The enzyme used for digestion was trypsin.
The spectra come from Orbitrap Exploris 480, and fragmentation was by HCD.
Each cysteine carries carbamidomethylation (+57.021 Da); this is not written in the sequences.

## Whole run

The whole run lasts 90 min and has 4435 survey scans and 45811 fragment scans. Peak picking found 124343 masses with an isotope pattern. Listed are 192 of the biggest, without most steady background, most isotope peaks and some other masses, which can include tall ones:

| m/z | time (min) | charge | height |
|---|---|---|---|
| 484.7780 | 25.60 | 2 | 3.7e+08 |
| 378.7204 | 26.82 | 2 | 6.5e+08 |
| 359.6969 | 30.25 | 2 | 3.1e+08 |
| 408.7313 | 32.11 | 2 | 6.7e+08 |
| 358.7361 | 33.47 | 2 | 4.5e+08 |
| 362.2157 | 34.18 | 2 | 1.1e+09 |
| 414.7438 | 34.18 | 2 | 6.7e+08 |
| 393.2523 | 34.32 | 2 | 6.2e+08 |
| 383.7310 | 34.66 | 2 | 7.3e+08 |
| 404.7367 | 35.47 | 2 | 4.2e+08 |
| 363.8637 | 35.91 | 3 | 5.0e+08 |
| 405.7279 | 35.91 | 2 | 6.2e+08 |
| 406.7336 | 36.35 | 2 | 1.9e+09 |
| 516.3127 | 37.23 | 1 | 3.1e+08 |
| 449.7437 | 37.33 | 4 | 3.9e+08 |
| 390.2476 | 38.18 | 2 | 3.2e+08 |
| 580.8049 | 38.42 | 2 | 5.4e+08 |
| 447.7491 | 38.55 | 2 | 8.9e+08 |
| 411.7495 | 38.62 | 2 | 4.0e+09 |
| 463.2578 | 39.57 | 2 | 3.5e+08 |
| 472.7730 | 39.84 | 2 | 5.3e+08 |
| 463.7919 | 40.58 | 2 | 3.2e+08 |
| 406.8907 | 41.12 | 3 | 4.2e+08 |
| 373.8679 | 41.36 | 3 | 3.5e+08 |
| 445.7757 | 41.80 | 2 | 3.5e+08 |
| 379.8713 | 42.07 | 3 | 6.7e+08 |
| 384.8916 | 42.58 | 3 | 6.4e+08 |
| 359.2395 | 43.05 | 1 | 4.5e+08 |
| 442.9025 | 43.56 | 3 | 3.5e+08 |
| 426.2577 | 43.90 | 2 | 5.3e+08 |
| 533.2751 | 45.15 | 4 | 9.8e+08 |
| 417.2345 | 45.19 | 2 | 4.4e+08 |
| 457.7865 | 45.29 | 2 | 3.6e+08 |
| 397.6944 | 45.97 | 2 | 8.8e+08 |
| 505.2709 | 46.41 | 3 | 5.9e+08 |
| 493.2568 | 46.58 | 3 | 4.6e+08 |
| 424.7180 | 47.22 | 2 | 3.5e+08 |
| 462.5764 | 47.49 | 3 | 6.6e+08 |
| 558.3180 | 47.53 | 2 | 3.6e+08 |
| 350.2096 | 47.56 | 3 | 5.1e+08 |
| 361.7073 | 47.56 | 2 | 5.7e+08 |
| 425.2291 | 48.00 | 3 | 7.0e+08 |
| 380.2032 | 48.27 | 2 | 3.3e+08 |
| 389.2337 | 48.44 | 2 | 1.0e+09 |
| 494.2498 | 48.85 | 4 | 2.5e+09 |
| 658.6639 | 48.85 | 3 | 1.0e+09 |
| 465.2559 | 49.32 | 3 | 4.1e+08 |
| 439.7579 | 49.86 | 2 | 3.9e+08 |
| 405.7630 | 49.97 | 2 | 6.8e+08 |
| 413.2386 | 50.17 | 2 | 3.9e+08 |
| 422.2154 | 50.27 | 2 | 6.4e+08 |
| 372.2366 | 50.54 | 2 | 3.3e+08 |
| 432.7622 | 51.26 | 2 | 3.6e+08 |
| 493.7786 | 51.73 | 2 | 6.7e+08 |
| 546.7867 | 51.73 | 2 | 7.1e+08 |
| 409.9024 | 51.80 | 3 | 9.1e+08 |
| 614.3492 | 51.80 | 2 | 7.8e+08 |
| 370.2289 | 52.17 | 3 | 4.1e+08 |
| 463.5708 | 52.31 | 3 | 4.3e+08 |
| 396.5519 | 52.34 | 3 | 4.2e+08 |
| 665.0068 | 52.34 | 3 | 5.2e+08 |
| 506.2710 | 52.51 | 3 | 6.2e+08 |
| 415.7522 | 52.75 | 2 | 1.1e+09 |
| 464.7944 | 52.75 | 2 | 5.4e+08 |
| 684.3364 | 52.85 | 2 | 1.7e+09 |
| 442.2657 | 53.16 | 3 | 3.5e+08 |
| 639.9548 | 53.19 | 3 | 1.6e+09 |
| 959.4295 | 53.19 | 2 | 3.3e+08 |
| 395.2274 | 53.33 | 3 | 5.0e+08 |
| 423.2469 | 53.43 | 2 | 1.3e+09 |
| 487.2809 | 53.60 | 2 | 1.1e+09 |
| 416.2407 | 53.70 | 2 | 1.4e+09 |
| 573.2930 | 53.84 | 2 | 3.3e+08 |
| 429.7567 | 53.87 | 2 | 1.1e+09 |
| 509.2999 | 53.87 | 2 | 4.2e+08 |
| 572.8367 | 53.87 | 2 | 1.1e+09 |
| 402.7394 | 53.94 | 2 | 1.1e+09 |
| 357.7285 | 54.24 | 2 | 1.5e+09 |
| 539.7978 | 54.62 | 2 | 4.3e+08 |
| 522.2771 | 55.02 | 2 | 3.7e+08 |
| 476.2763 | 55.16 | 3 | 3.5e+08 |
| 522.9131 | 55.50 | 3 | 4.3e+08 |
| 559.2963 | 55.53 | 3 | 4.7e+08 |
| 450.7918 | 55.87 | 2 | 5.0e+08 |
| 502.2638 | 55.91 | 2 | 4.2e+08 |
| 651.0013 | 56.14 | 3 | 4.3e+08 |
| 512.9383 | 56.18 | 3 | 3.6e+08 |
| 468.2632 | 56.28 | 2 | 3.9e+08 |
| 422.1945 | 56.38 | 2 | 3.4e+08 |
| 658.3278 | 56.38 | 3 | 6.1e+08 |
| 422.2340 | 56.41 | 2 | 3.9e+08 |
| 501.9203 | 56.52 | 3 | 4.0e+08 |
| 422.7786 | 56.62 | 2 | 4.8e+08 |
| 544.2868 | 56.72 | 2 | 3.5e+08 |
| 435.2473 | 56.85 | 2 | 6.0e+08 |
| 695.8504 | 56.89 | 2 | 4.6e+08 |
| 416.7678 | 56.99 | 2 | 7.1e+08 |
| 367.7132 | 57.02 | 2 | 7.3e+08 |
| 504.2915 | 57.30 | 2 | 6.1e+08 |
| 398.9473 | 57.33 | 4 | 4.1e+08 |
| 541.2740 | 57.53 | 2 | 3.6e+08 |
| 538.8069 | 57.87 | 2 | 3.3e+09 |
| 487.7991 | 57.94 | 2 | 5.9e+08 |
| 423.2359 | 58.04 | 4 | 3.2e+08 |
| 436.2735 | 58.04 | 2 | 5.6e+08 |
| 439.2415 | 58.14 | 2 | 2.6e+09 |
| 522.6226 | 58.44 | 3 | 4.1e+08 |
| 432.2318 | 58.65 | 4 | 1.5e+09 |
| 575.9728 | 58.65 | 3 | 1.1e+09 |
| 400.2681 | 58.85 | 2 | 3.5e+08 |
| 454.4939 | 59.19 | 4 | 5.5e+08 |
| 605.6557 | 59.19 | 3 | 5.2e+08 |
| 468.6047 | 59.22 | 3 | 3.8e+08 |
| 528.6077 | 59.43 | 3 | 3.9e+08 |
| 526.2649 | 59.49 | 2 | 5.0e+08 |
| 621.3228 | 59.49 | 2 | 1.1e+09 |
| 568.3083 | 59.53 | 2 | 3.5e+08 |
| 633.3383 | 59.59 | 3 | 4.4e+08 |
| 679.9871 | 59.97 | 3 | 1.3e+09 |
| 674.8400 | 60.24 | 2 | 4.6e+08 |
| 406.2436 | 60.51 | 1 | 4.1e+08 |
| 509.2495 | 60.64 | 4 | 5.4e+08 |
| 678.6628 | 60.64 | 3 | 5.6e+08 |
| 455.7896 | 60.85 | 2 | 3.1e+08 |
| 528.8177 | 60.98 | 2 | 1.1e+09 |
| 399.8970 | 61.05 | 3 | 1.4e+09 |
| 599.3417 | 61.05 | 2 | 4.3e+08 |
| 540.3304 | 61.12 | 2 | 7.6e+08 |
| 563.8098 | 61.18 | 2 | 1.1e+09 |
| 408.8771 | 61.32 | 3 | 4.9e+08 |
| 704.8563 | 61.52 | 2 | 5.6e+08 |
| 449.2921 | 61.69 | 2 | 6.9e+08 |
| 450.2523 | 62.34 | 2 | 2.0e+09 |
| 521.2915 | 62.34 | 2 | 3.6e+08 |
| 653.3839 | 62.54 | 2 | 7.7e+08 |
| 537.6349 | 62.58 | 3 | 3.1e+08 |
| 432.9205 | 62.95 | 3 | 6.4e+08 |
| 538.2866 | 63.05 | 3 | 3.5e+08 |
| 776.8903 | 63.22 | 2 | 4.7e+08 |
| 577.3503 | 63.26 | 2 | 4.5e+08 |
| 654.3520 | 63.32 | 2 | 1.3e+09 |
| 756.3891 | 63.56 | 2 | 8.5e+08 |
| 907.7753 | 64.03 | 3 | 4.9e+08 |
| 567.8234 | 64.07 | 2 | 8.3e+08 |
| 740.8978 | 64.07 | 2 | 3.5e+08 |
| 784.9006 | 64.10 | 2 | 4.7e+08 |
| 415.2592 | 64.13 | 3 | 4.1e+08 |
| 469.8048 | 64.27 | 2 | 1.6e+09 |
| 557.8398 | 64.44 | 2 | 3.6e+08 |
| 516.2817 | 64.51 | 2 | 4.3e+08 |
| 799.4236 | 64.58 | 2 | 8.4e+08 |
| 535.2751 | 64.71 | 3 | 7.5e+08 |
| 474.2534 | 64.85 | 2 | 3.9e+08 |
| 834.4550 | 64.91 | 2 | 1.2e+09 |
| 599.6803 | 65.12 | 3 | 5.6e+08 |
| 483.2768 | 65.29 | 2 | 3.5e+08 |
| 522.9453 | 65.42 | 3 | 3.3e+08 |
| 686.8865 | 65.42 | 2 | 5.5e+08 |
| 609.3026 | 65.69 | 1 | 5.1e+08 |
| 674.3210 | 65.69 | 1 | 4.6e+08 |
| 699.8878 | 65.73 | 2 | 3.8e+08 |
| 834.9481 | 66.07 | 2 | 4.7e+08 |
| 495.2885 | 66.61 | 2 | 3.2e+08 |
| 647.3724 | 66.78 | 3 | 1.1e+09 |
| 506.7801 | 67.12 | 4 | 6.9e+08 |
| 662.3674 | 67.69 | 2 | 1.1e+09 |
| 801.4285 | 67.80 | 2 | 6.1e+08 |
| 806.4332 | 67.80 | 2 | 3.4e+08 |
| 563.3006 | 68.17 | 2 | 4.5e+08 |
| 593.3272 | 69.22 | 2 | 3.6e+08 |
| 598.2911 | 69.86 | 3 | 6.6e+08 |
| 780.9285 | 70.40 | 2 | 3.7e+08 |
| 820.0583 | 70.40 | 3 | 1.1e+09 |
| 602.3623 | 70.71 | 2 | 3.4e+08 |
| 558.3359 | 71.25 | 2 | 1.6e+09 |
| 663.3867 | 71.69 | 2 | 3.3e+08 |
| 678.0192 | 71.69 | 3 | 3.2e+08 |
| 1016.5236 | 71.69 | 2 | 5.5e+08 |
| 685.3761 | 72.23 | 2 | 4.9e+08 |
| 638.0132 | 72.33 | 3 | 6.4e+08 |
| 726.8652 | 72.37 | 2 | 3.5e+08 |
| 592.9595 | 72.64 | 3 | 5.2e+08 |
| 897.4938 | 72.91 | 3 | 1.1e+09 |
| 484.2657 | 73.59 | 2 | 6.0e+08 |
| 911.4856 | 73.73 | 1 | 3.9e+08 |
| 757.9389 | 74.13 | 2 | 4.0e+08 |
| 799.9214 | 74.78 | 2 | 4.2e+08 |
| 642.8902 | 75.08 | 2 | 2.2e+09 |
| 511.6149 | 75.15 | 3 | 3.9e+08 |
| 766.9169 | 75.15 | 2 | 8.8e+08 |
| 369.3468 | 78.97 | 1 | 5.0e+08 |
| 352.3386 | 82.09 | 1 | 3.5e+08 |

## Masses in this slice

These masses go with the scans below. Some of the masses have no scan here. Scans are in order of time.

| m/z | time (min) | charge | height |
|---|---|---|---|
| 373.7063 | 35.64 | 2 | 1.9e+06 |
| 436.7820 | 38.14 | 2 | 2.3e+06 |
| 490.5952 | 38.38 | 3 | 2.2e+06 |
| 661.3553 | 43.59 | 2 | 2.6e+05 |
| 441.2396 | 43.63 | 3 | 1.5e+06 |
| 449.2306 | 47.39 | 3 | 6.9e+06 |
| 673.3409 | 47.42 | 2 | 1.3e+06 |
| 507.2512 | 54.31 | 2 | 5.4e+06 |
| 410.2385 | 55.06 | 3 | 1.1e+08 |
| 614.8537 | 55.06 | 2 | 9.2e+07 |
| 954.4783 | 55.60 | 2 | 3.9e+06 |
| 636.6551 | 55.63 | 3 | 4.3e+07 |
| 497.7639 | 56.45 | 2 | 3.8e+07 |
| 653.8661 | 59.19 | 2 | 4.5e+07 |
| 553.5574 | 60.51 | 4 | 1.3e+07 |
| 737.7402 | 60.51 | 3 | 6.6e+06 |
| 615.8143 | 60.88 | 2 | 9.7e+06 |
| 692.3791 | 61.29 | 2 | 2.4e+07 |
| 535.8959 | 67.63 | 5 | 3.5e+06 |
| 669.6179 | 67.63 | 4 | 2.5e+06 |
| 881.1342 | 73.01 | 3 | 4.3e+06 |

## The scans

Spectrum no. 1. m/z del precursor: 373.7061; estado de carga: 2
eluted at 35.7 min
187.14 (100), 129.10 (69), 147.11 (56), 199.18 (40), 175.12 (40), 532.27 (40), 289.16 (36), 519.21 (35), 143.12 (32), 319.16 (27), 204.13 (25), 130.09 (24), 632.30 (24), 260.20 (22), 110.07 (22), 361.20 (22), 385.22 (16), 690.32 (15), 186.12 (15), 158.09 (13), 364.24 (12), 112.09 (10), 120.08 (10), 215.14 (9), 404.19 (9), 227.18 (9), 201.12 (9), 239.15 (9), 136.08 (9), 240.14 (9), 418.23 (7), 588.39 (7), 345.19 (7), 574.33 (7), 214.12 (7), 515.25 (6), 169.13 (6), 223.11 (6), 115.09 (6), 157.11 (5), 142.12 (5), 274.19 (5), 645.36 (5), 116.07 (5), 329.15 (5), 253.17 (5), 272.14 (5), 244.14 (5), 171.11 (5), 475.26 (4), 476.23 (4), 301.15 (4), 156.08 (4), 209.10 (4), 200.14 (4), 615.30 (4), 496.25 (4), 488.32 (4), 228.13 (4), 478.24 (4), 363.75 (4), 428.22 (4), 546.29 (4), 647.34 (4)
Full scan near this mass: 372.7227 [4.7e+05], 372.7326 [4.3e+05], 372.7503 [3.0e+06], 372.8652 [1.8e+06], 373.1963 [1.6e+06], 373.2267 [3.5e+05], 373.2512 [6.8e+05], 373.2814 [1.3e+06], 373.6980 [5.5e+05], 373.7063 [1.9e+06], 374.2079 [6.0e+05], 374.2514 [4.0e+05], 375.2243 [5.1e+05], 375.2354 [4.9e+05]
Ion assignments: 147.11 [y1 +K], 204.13 [y2 +G], 319.16 [y3 +D], 418.23 [y4 +V], 532.27 [y5 +N], 645.36 [y6 +I], 215.14 [b2 +TI], 129.10 [y1-18], 130.09 [y1-17], 186.12 [y2-18], 301.15 [y3-18], 515.25 [y5-17], 187.14 [a2], 329.15 [internal NVD]
Rank 1: TINVDGK (confidence 99%)

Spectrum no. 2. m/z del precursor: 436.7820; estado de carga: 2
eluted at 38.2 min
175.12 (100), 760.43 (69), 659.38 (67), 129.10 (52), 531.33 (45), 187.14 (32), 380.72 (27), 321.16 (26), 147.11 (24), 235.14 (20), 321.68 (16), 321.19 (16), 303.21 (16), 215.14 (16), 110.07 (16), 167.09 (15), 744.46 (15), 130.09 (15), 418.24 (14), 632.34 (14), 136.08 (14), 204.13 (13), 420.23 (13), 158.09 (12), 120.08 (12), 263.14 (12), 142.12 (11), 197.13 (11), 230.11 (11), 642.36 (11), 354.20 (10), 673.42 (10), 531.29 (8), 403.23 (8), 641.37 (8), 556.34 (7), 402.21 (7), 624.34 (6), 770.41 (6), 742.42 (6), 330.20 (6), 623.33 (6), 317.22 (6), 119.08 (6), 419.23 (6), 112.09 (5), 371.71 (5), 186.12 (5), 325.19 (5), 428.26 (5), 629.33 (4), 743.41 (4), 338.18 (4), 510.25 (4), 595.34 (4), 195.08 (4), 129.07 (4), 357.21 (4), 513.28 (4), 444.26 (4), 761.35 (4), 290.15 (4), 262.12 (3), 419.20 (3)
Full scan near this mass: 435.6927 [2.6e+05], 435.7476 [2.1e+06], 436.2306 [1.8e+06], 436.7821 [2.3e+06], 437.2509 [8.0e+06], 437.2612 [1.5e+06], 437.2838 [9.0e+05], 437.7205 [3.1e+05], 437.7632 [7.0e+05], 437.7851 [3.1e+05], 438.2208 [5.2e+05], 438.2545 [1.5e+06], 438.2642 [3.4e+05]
Ion assignments: 147.11 [y1 +K], 204.13 [y2 +G], 317.22 [y3 +I], 673.42 [y7], 744.46 [y8 +A], 556.34 [b6], 129.10 [y1-18], 130.09 [y1-17], 186.12 [y2-18]
Rank 1: KAGSVLIGK (confidence 90%)

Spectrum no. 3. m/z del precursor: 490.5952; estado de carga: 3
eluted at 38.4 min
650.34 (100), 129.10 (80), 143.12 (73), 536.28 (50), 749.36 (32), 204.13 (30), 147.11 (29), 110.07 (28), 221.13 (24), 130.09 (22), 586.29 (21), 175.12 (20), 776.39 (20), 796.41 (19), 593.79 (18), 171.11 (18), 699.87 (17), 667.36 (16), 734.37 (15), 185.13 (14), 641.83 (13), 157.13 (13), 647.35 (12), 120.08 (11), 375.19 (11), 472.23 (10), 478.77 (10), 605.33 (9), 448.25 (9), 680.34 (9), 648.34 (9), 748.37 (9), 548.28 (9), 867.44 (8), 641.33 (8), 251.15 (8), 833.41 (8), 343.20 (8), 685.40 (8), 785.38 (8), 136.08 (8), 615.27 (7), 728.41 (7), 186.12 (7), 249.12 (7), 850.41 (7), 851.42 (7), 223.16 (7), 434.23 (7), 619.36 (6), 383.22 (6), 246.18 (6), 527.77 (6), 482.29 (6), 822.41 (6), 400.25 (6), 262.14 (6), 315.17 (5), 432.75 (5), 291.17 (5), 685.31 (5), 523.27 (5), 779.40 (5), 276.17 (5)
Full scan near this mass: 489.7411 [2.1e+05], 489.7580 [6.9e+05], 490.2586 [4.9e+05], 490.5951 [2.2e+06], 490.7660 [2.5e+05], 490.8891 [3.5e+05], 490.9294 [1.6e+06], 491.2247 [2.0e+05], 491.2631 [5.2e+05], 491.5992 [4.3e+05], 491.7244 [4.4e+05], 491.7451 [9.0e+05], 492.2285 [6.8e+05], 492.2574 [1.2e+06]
Ion assignments: 147.11 [y1 +K], 246.18 [y2 +V], 400.25 [y4 +PG], 685.40 [y6 +ER], 343.20 [y6^2+], 478.77 [y8^2+ +RD], 536.28 [y9^2+ +D], 593.79 [y10^2+ +D], 650.34 [y11^2+ +L], 699.87 [y12^2+ +V], 171.11 [b2 +AV], 785.38 [b7], 129.10 [y1-18], 130.09 [y1-17], 527.77 [y9-17^2+], 641.33 [y11-18^2+], 641.83 [y11-17^2+], 143.12 [a2]
Rank 1: AVLDDRDERPGVK (confidence 99%)

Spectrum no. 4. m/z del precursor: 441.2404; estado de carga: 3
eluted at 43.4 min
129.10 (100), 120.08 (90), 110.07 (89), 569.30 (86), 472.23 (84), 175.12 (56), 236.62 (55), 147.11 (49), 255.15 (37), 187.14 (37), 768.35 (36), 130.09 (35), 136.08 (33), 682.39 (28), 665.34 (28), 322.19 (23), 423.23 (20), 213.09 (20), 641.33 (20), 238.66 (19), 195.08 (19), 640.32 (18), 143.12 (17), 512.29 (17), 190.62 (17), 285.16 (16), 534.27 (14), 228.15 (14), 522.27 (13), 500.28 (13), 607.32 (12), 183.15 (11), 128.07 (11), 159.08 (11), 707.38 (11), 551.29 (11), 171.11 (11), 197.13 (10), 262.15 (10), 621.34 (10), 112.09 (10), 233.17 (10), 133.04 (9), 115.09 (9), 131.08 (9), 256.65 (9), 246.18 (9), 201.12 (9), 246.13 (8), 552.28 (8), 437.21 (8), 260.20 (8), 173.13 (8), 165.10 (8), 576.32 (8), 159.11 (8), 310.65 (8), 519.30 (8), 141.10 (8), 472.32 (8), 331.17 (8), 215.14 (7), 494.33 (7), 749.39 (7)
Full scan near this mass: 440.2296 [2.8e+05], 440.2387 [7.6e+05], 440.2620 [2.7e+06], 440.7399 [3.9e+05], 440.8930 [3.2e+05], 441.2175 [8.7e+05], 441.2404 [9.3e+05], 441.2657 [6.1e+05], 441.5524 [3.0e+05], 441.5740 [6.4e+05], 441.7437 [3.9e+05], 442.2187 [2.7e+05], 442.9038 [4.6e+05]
Ion assignments: 175.12 [y1 +R], 569.30 [y5], 285.16 [y5^2+], 682.39 [y6 +L], 228.15 [b2 +RA], 472.23 [b4 +PM[Oxidation]], 236.62 [b4^2+], 640.32 [b6 +PA], 551.29 [y5-18], 552.28 [y5-17], 576.32 [b6-64], 112.09 [imm(R-17)]
Rank 1: RAPM[Oxidation]PALPPAER (confidence 90%)

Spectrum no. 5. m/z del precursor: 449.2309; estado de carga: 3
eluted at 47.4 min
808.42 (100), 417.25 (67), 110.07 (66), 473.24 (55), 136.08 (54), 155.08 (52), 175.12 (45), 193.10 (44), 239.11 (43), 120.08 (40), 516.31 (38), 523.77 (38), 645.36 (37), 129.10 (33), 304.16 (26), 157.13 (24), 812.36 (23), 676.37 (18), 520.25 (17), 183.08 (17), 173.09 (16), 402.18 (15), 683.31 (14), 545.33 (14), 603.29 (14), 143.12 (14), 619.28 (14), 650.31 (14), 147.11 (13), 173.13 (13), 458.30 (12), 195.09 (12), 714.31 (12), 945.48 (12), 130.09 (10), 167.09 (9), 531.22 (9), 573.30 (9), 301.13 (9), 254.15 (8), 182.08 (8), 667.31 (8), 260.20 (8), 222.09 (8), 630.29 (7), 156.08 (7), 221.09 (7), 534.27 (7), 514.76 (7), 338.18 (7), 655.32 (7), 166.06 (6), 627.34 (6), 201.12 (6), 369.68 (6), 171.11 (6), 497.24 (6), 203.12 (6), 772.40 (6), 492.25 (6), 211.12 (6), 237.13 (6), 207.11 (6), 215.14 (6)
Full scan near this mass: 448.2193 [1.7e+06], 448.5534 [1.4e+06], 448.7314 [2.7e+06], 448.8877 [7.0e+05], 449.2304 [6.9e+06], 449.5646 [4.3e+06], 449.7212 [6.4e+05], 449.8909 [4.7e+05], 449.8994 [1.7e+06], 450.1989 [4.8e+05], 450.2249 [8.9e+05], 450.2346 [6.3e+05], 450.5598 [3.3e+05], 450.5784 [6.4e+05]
Ion assignments: 175.12 [y1 +R], 304.16 [y2 +E], 417.25 [y3 +L], 516.31 [y4 +V], 645.36 [y5 +E], 808.42 [y6 +Y], 945.48 [y7 +H], 473.24 [y7^2+], 523.77 [y8^2+ +T], 573.30 [y9^2+ +V], 627.34 [y5-18], 514.76 [y8-18^2+], 183.08 [b2-18], 520.25 [b5-18], 683.31 [b6-18], 812.36 [b7-18], 173.09 [a2], 143.12 [internal AV-28], 171.11 [internal AV], 173.13 [internal VT-28], 201.12 [internal VT], 211.12 [internal TH-28], 239.11 [internal TH], 301.13 [internal HY], 338.18 [internal VTH], 402.18 [internal THY], 531.22 [internal THYE], 110.07 [imm(H)], 136.08 [imm(Y)]
Rank 1: EAVTHYEVLER (confidence 99%)

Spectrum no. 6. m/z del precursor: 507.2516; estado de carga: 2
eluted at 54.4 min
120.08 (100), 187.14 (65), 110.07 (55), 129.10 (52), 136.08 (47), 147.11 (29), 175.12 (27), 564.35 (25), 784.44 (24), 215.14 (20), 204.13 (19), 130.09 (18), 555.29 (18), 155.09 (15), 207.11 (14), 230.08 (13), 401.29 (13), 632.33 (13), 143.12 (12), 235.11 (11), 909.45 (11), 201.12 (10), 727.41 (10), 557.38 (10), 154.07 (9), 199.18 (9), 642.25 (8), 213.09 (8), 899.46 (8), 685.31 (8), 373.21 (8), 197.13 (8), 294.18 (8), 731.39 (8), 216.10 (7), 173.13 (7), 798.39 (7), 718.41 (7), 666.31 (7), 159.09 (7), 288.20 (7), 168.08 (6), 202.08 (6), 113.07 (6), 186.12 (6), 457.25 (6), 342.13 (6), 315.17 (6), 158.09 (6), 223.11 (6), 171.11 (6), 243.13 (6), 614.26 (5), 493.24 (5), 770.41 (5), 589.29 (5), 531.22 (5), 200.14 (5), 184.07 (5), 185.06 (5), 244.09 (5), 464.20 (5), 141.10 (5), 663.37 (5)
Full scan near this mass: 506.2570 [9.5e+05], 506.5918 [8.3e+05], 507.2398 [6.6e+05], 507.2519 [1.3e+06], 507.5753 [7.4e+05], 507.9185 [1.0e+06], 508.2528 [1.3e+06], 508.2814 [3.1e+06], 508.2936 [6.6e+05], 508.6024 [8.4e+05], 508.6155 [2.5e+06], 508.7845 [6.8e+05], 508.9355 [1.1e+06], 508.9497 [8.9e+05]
Ion assignments: 147.11 [y1 +K], 294.18 [y2 +F], 457.25 [y3 +Y], 770.41 [y6 +ALE], 244.09 [b2 +NE], 129.10 [y1-18], 130.09 [y1-17], 216.10 [a2], 120.08 [imm(F)], 136.08 [imm(Y)]
Rank 1: NEALEYFK (confidence 99%)

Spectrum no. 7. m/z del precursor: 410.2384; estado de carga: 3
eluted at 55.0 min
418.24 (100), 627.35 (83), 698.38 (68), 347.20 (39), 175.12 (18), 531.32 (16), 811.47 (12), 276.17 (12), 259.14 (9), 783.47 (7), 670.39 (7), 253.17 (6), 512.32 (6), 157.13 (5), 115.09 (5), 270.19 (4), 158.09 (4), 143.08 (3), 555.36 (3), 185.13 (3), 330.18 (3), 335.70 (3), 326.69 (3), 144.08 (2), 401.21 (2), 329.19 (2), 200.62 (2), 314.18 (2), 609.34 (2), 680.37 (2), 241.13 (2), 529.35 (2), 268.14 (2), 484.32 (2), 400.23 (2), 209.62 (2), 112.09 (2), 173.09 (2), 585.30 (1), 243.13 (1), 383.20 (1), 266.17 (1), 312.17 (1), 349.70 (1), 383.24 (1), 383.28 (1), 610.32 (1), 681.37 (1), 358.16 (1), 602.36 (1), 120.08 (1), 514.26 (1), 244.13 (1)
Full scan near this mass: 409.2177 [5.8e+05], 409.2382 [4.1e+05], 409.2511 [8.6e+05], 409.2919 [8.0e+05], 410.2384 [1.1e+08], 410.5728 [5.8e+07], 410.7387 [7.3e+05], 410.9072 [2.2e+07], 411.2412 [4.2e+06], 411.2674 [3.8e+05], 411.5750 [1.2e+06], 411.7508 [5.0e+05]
Ion assignments: 175.12 [y1 +R], 276.17 [y2 +T], 347.20 [y3 +A], 418.24 [y4 +A], 209.62 [y4^2+], 531.32 [y5 +L], 266.17 [y5^2+], 602.36 [y6 +A], 270.19 [b2 +LR], 383.28 [b3 +I], 512.32 [b4 +E], 627.35 [b5 +D], 314.18 [b5^2+], 698.38 [b6 +A], 349.70 [b6^2+], 811.47 [b7 +L], 158.09 [y1-17], 259.14 [y2-17], 329.19 [y3-18], 330.18 [y3-17], 400.23 [y4-18], 401.21 [y4-17], 200.62 [y4-18^2+], 253.17 [b2-17], 609.34 [b5-18], 610.32 [b5-17], 680.37 [b6-18], 484.32 [a4], 670.39 [a6], 783.47 [a7], 115.09 [internal AA-28], 143.08 [internal AA], 157.13 [internal AL-28], 173.09 [internal AT], 185.13 [internal AL], 243.13 [internal IE], 244.13 [internal AAT], 358.16 [internal IED], 514.26 [internal RIED], 112.09 [imm(R-17)]
Rank 1: LRIEDALAATR (confidence 99%)

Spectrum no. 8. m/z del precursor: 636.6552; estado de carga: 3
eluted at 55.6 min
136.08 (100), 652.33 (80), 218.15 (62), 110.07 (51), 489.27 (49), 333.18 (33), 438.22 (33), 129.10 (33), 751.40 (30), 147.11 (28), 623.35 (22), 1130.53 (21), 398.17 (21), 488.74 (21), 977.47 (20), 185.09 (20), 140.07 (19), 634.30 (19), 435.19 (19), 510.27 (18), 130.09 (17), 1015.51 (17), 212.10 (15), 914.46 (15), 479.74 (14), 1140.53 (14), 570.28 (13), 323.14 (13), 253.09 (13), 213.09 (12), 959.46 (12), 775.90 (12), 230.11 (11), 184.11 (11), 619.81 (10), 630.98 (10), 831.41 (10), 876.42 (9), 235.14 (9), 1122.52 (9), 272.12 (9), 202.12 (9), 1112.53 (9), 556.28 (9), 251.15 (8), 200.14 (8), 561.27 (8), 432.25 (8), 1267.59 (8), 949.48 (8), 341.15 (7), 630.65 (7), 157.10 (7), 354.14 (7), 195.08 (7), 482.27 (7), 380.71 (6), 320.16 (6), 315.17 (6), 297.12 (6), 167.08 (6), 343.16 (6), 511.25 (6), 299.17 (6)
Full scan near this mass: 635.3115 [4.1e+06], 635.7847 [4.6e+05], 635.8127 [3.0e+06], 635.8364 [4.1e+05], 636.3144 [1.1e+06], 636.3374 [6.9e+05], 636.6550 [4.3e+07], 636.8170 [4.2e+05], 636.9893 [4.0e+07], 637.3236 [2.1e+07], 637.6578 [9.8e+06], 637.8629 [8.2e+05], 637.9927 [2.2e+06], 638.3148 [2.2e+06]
Ion assignments: 147.11 [y1 +K], 218.15 [y2 +A], 333.18 [y3 +D], 432.25 [y4 +V], 489.27 [y5 +G], 652.33 [y6 +Y], 751.40 [y7 +V], 914.46 [y8 +Y], 1015.51 [y9 +T], 1130.53 [y10 +D], 1267.59 [y11 +H], 634.30 [y11^2+], 775.90 [y14^2+ +GLL], 230.11 [b2 +QT], 129.10 [y1-18], 130.09 [y1-17], 200.14 [y2-18], 315.17 [y3-18], 1112.53 [y10-18], 831.41 [y15-17^2+], 212.10 [b2-18], 213.09 [b2-17], 341.15 [b3-17], 398.17 [b4-17], 510.27 [b5-18], 511.25 [b5-17], 623.35 [b6-18], 380.71 [b7-18^2+], 876.42 [b8-17], 438.22 [b8-18^2+], 977.47 [b9-17], 488.74 [b9-18^2+], 1140.53 [b10-17], 570.28 [b10-18^2+], 619.81 [b11-18^2+], 202.12 [a2], 630.65 [p-18^3+], 630.98 [p-17^3+], 157.10 [internal GV], 251.15 [internal LH], 253.09 [internal HD], 272.12 [internal GVD], 299.17 [internal QGL], 320.16 [internal VYG], 343.16 [internal GVDA], 354.14 [internal HDT], 435.19 [internal YGVD], 110.07 [imm(H)], 136.08 [imm(Y)]
Rank 1: QTQGLLHDTYVYGVDAK (confidence 99%)

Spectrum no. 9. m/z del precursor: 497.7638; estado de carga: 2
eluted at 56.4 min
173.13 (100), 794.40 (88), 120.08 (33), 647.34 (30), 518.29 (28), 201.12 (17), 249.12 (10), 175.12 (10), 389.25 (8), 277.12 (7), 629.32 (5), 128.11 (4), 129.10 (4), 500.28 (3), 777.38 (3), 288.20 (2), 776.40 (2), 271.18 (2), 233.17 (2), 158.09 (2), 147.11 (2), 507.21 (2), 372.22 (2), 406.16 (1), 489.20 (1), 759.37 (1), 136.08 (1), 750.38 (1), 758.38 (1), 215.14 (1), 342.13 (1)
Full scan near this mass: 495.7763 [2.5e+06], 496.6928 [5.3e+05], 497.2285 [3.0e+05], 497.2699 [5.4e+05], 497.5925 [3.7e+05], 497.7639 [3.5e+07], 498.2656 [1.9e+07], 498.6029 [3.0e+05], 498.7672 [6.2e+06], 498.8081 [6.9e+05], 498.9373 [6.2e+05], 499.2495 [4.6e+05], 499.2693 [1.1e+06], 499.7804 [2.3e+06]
Ion assignments: 175.12 [y1 +R], 288.20 [y2 +L], 389.25 [y3 +T], 518.29 [y4 +E], 647.34 [y5 +E], 794.40 [y6 +F], 201.12 [b2 +SI], 158.09 [y1-17], 271.18 [y2-17], 372.22 [y3-17], 500.28 [y4-18], 629.32 [y5-18], 776.40 [y6-18], 777.38 [y6-17], 173.13 [a2], 215.14 [internal TL], 249.12 [internal FE-28], 277.12 [internal FE], 406.16 [internal FEE], 507.21 [internal FEET], 120.08 [imm(F)]
Rank 1: SIFEETLR (confidence 99%)

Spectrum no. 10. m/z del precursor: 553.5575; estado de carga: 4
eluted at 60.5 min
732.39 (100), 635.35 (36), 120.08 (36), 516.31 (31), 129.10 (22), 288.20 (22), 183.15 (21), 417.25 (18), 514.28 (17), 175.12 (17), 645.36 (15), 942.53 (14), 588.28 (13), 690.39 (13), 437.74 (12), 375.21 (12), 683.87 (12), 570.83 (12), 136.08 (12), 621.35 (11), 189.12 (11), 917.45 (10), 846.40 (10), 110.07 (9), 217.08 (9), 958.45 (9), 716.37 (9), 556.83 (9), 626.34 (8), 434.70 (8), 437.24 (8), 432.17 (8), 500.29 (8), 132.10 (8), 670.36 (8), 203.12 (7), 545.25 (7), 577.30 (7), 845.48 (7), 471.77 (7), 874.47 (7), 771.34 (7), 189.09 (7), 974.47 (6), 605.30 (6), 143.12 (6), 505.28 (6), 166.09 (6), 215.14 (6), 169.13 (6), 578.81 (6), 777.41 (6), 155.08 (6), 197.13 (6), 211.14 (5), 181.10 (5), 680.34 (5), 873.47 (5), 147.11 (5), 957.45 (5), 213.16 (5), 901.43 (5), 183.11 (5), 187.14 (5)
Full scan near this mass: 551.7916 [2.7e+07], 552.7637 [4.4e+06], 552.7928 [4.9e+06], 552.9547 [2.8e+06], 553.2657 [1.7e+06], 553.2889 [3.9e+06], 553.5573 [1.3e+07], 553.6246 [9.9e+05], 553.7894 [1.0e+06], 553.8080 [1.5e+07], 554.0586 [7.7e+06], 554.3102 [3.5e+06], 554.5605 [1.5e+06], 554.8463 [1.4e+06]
Ion assignments: 175.12 [y1 +R], 288.20 [y2 +I], 417.25 [y3 +E], 516.31 [y4 +V], 645.36 [y5 +E], 732.39 [y6 +S], 942.53 [y8 +PI], 471.77 [y8^2+], 588.28 [b6], 716.37 [b7 +K], 514.28 [b10^2+ +PTL], 570.83 [b11^2+ +L], 635.35 [b12^2+ +E], 683.87 [b13^2+ +P], 120.08 [b3-18^2+], 505.28 [b10-18^2+], 626.34 [b12-18^2+], 183.15 [internal PI-28], 187.14 [internal TL-28], 189.09 [internal SE-28], 197.13 [internal TL-18], 211.14 [internal PI], 215.14 [internal TL], 217.08 [internal SE]
Rank 1: KGAEMAKPTLLEPISEVEIR (confidence 99%)

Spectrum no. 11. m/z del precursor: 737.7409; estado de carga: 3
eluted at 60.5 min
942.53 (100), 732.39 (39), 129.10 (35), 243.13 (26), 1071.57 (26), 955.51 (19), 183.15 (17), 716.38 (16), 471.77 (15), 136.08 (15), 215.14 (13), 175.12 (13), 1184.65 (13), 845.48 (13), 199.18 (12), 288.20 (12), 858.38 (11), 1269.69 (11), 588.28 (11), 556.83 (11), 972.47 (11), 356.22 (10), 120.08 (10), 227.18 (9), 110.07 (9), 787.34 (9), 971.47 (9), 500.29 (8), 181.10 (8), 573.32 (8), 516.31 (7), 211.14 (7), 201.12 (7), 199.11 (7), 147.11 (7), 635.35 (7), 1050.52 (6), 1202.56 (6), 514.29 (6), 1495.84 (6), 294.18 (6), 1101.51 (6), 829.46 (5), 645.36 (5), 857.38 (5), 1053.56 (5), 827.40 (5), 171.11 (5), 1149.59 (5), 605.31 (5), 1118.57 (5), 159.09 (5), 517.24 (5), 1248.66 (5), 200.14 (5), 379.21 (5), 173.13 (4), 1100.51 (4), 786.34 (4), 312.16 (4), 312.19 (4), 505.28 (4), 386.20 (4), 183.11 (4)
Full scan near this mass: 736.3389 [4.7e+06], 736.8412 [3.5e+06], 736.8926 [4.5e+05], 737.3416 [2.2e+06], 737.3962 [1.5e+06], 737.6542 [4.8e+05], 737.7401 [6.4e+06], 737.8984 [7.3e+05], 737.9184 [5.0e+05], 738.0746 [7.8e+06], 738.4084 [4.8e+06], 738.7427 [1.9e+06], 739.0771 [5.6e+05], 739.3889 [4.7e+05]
The same neutral mass as scan 10, at another charge and at about the same time. Recurring here: scan 10's b12^2+, y1, y2, y4, y5, y6, y8 and y8^2+.
Ion assignments: 175.12 [y1 +R], 288.20 [y2 +I], 516.31 [y4 +VE], 645.36 [y5 +E], 732.39 [y6 +S], 845.48 [y7 +I], 942.53 [y8 +P], 471.77 [y8^2+], 1071.57 [y9 +E], 1184.65 [y10 +L], 1495.84 [y13 +PTL], 386.20 [b4], 517.24 [b5 +M], 588.28 [b6 +A], 716.38 [b7 +K], 514.29 [b10^2+ +PTL], 1269.69 [b12 +LE], 635.35 [b12^2+], 1053.56 [y9-18], 120.08 [b3-18^2+], 505.28 [b10-18^2+], 171.11 [internal PT-28], 173.13 [internal IS-28], 181.10 [internal PT-18], 183.11 [internal IS-18], 183.15 [internal PI-28], 199.11 [internal PT], 199.18 [internal LL-28], 200.14 [internal AK], 201.12 [internal IS], 211.14 [internal PI], 215.14 [internal TL], 227.18 [internal LL], 243.13 [internal LE], 294.18 [internal PTL-18], 312.19 [internal PTL], 356.22 [internal LLE]
Rank 1: KGAEMAKPTLLEPISEVEIR (confidence 99%)

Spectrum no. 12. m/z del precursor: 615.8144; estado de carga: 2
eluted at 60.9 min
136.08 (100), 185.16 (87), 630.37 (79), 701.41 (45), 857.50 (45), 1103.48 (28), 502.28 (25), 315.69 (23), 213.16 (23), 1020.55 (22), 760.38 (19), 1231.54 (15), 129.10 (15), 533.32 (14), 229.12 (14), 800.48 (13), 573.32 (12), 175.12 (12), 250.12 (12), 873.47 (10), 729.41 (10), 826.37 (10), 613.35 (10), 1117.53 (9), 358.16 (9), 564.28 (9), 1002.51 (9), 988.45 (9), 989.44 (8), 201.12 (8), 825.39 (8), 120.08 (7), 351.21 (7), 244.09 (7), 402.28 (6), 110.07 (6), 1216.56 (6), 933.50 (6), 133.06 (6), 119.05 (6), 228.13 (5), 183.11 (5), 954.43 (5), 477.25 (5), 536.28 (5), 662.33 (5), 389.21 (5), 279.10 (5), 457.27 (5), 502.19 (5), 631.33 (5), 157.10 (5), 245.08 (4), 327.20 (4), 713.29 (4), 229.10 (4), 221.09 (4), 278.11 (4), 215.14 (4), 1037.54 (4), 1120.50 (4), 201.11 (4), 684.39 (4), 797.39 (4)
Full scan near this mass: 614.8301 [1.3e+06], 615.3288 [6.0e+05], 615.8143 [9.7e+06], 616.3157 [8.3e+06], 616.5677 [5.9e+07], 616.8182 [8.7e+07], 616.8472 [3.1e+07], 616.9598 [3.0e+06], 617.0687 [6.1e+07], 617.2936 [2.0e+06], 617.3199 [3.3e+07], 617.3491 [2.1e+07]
Ion assignments: 175.12 [y1 +R], 389.21 [y3 +VD], 760.38 [y6 +EEI], 873.47 [y7 +L], 1002.51 [y8 +E], 1117.53 [y9 +D], 229.12 [b2 +LD], 358.16 [b3 +E], 201.12 [a2]
Rank 1: LDELEEIVDR (confidence 90%)

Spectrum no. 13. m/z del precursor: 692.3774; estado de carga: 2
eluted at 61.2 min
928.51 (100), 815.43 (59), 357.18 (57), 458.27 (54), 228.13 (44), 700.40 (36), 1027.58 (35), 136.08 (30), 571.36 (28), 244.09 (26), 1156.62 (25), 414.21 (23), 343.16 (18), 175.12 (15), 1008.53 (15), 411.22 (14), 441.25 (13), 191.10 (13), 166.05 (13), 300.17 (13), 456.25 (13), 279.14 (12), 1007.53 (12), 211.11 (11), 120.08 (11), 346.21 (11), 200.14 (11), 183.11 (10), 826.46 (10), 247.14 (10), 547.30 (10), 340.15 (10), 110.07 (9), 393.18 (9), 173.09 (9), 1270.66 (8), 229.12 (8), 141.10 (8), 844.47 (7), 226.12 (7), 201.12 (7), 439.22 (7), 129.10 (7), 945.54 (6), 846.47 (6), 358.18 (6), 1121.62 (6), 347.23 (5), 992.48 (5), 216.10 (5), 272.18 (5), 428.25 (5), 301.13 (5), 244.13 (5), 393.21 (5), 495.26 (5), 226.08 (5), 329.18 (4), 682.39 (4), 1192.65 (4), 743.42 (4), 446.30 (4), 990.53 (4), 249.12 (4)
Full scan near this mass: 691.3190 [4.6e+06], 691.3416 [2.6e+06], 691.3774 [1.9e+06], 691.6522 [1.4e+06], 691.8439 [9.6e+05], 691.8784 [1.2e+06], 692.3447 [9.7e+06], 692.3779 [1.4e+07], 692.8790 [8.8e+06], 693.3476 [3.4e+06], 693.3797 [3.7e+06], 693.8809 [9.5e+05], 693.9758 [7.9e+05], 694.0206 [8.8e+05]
Ion assignments: 175.12 [y1 +R], 458.27 [y4 +PSV], 571.36 [y5 +I], 700.40 [y6 +E], 815.43 [y7 +D], 928.51 [y8 +L], 1027.58 [y9 +V], 1156.62 [y10 +E], 1270.66 [y11 +N], 228.13 [b2 +IN], 357.18 [b3 +E], 456.25 [b4 +V], 441.25 [y4-17], 682.39 [y6-18], 211.11 [b2-17], 340.15 [b3-17], 439.22 [b4-17], 200.14 [a2], 329.18 [a3], 428.25 [a4], 201.12 [internal EV-28], 216.10 [internal NE-28], 226.08 [internal NE-18], 229.12 [internal EV], 244.09 [internal NE], 343.16 [internal NEV]
Rank 1: INEVLDEIPSVR (confidence 99%)

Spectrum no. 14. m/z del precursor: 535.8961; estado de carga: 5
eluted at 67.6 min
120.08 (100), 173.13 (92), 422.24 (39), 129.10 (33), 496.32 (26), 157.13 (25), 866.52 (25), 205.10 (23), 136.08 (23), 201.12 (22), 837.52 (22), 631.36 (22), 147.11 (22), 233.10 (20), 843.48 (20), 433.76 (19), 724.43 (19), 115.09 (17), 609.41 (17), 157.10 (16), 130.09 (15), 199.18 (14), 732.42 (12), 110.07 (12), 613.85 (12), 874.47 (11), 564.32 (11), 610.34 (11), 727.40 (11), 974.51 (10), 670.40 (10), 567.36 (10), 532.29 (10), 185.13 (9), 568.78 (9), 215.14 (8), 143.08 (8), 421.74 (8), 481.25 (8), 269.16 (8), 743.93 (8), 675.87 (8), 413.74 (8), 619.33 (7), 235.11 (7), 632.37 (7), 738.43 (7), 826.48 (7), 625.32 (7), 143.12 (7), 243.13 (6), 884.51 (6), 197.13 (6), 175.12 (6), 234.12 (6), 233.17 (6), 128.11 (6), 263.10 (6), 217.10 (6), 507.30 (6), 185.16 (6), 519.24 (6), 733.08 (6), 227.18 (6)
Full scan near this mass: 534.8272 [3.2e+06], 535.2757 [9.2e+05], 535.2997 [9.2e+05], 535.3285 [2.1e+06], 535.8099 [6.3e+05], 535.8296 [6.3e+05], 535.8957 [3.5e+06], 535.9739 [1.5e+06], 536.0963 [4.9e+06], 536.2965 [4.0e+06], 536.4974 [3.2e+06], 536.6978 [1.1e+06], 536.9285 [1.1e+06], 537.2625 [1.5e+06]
Ion assignments: 147.11 [y1 +K], 866.52 [y8], 433.76 [y8^2+], 507.30 [y9^2+ +F], 564.32 [y10^2+ +N], 613.85 [y11^2+ +V], 670.40 [y12^2+ +I], 743.93 [y13^2+ +F], 201.12 [b2 +SL], 129.10 [y1-18], 130.09 [y1-17], 173.13 [a2], 532.29 [p-18^5+], 157.13 [internal AL-28], 185.13 [internal AL], 235.11 [internal FD-28], 263.10 [internal FD], 110.07 [imm(H)], 120.08 [imm(F)], 136.08 [imm(Y)]
Rank 1: SLFDQGLKHYFIVNFPQRPGALK (confidence 90%)

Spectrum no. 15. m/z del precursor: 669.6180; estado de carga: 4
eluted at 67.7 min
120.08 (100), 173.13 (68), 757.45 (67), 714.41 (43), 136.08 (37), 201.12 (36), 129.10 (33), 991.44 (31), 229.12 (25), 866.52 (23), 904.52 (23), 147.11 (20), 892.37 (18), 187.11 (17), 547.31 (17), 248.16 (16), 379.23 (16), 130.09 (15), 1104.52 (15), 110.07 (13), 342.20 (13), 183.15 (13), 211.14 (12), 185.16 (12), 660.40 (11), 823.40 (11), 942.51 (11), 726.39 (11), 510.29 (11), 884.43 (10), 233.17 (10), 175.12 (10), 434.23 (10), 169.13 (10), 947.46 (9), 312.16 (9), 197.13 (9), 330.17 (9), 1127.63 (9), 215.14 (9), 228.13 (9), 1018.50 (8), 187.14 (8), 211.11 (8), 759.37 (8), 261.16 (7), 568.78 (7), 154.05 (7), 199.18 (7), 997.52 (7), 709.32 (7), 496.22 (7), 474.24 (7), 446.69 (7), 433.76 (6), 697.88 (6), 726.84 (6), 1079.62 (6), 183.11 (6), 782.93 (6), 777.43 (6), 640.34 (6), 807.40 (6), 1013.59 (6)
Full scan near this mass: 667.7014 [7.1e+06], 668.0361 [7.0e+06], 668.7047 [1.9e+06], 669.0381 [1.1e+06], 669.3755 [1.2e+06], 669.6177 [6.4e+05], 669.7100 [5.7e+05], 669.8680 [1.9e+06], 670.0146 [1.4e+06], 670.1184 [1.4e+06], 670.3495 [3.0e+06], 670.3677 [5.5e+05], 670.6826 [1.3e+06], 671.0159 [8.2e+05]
Same neutral mass as scan 14, in a different charge state and at about the same time. Recurring here: that scan's b2, y1, y8 and y8^2+.
Ion assignments: 147.11 [y1 +K], 866.52 [y8], 433.76 [y8^2+], 1013.59 [y9 +F], 1127.63 [y10 +N], 201.12 [b2 +SL], 129.10 [y1-18], 130.09 [y1-17], 183.11 [b2-18], 173.13 [a2], 110.07 [imm(H)], 120.08 [imm(F)], 136.08 [imm(Y)]
Rank 1: SLFDQGLKHYFIVNFPQRPGALK (confidence 60%)

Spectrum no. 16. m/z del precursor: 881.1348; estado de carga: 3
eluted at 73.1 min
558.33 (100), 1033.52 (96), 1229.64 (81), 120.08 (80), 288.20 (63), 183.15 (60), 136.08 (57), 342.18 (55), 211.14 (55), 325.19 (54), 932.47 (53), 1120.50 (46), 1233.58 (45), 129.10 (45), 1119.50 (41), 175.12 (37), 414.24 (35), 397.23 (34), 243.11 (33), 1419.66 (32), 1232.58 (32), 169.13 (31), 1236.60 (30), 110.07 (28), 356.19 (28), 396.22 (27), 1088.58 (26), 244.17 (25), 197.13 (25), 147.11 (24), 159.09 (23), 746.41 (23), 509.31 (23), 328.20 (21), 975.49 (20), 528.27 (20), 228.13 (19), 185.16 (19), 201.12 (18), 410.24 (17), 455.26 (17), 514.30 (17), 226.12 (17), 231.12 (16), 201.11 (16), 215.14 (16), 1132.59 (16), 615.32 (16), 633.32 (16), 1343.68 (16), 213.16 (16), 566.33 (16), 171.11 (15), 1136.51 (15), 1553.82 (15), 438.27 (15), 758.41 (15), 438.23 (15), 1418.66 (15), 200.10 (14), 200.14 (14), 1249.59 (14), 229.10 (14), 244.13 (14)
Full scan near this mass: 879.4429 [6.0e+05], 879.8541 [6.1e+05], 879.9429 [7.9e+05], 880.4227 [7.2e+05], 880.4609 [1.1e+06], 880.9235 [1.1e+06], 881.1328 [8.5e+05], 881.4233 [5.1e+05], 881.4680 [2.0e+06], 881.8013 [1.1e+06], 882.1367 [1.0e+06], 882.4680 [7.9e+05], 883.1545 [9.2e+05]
Ion assignments: 175.12 [y1 +R], 288.20 [y2 +I], 633.32 [y5 +ETD], 746.41 [y6 +L], 932.47 [y8 +GE], 1033.52 [y9 +T], 1132.59 [y10 +V], 1229.64 [y11 +P], 615.32 [y11^2+], 1343.68 [y12 +N], 1553.82 [y14 +PL], 243.11 [b3 +AGN], 356.19 [b4 +L], 455.26 [b5 +V], 975.49 [b10], 1088.58 [b11 +L], 244.13 [y4-17^2+], 328.20 [a4], 325.19 [internal PLN], 396.22 [internal GQLP], 438.27 [internal LPLN], 120.08 [imm(F)]
Rank 1: AGNLVFTSGQLPLNPVTGELETDIR (confidence 99%)

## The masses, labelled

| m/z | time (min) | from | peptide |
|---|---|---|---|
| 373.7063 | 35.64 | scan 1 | TINVDGK |
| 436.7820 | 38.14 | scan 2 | KAGSVLIGK |
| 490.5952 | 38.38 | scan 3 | AVLDDRDERPGVK |
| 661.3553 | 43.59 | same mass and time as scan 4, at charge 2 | RAPM[Oxidation]PALPPAER |
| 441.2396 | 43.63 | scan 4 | RAPM[Oxidation]PALPPAER |
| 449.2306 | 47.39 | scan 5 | EAVTHYEVLER |
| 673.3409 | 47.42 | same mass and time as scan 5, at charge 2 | EAVTHYEVLER |
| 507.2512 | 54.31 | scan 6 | NEALEYFK |
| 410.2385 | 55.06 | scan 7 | LRIEDALAATR |
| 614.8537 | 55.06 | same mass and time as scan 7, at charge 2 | LRIEDALAATR |
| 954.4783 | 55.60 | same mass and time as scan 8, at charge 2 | QTQGLLHDTYVYGVDAK |
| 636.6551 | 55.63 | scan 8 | QTQGLLHDTYVYGVDAK |
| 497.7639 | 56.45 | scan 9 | SIFEETLR |
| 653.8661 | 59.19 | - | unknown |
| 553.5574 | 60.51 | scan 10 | KGAEMAKPTLLEPISEVEIR |
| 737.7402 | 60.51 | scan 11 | KGAEMAKPTLLEPISEVEIR |
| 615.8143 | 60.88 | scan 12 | LDELEEIVDR |
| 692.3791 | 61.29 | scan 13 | INEVLDEIPSVR |
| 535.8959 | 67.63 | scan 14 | SLFDQGLKHYFIVNFPQRPGALK |
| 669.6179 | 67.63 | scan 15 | SLFDQGLKHYFIVNFPQRPGALK (uncertain) |
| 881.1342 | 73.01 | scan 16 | AGNLVFTSGQLPLNPVTGELETDIR |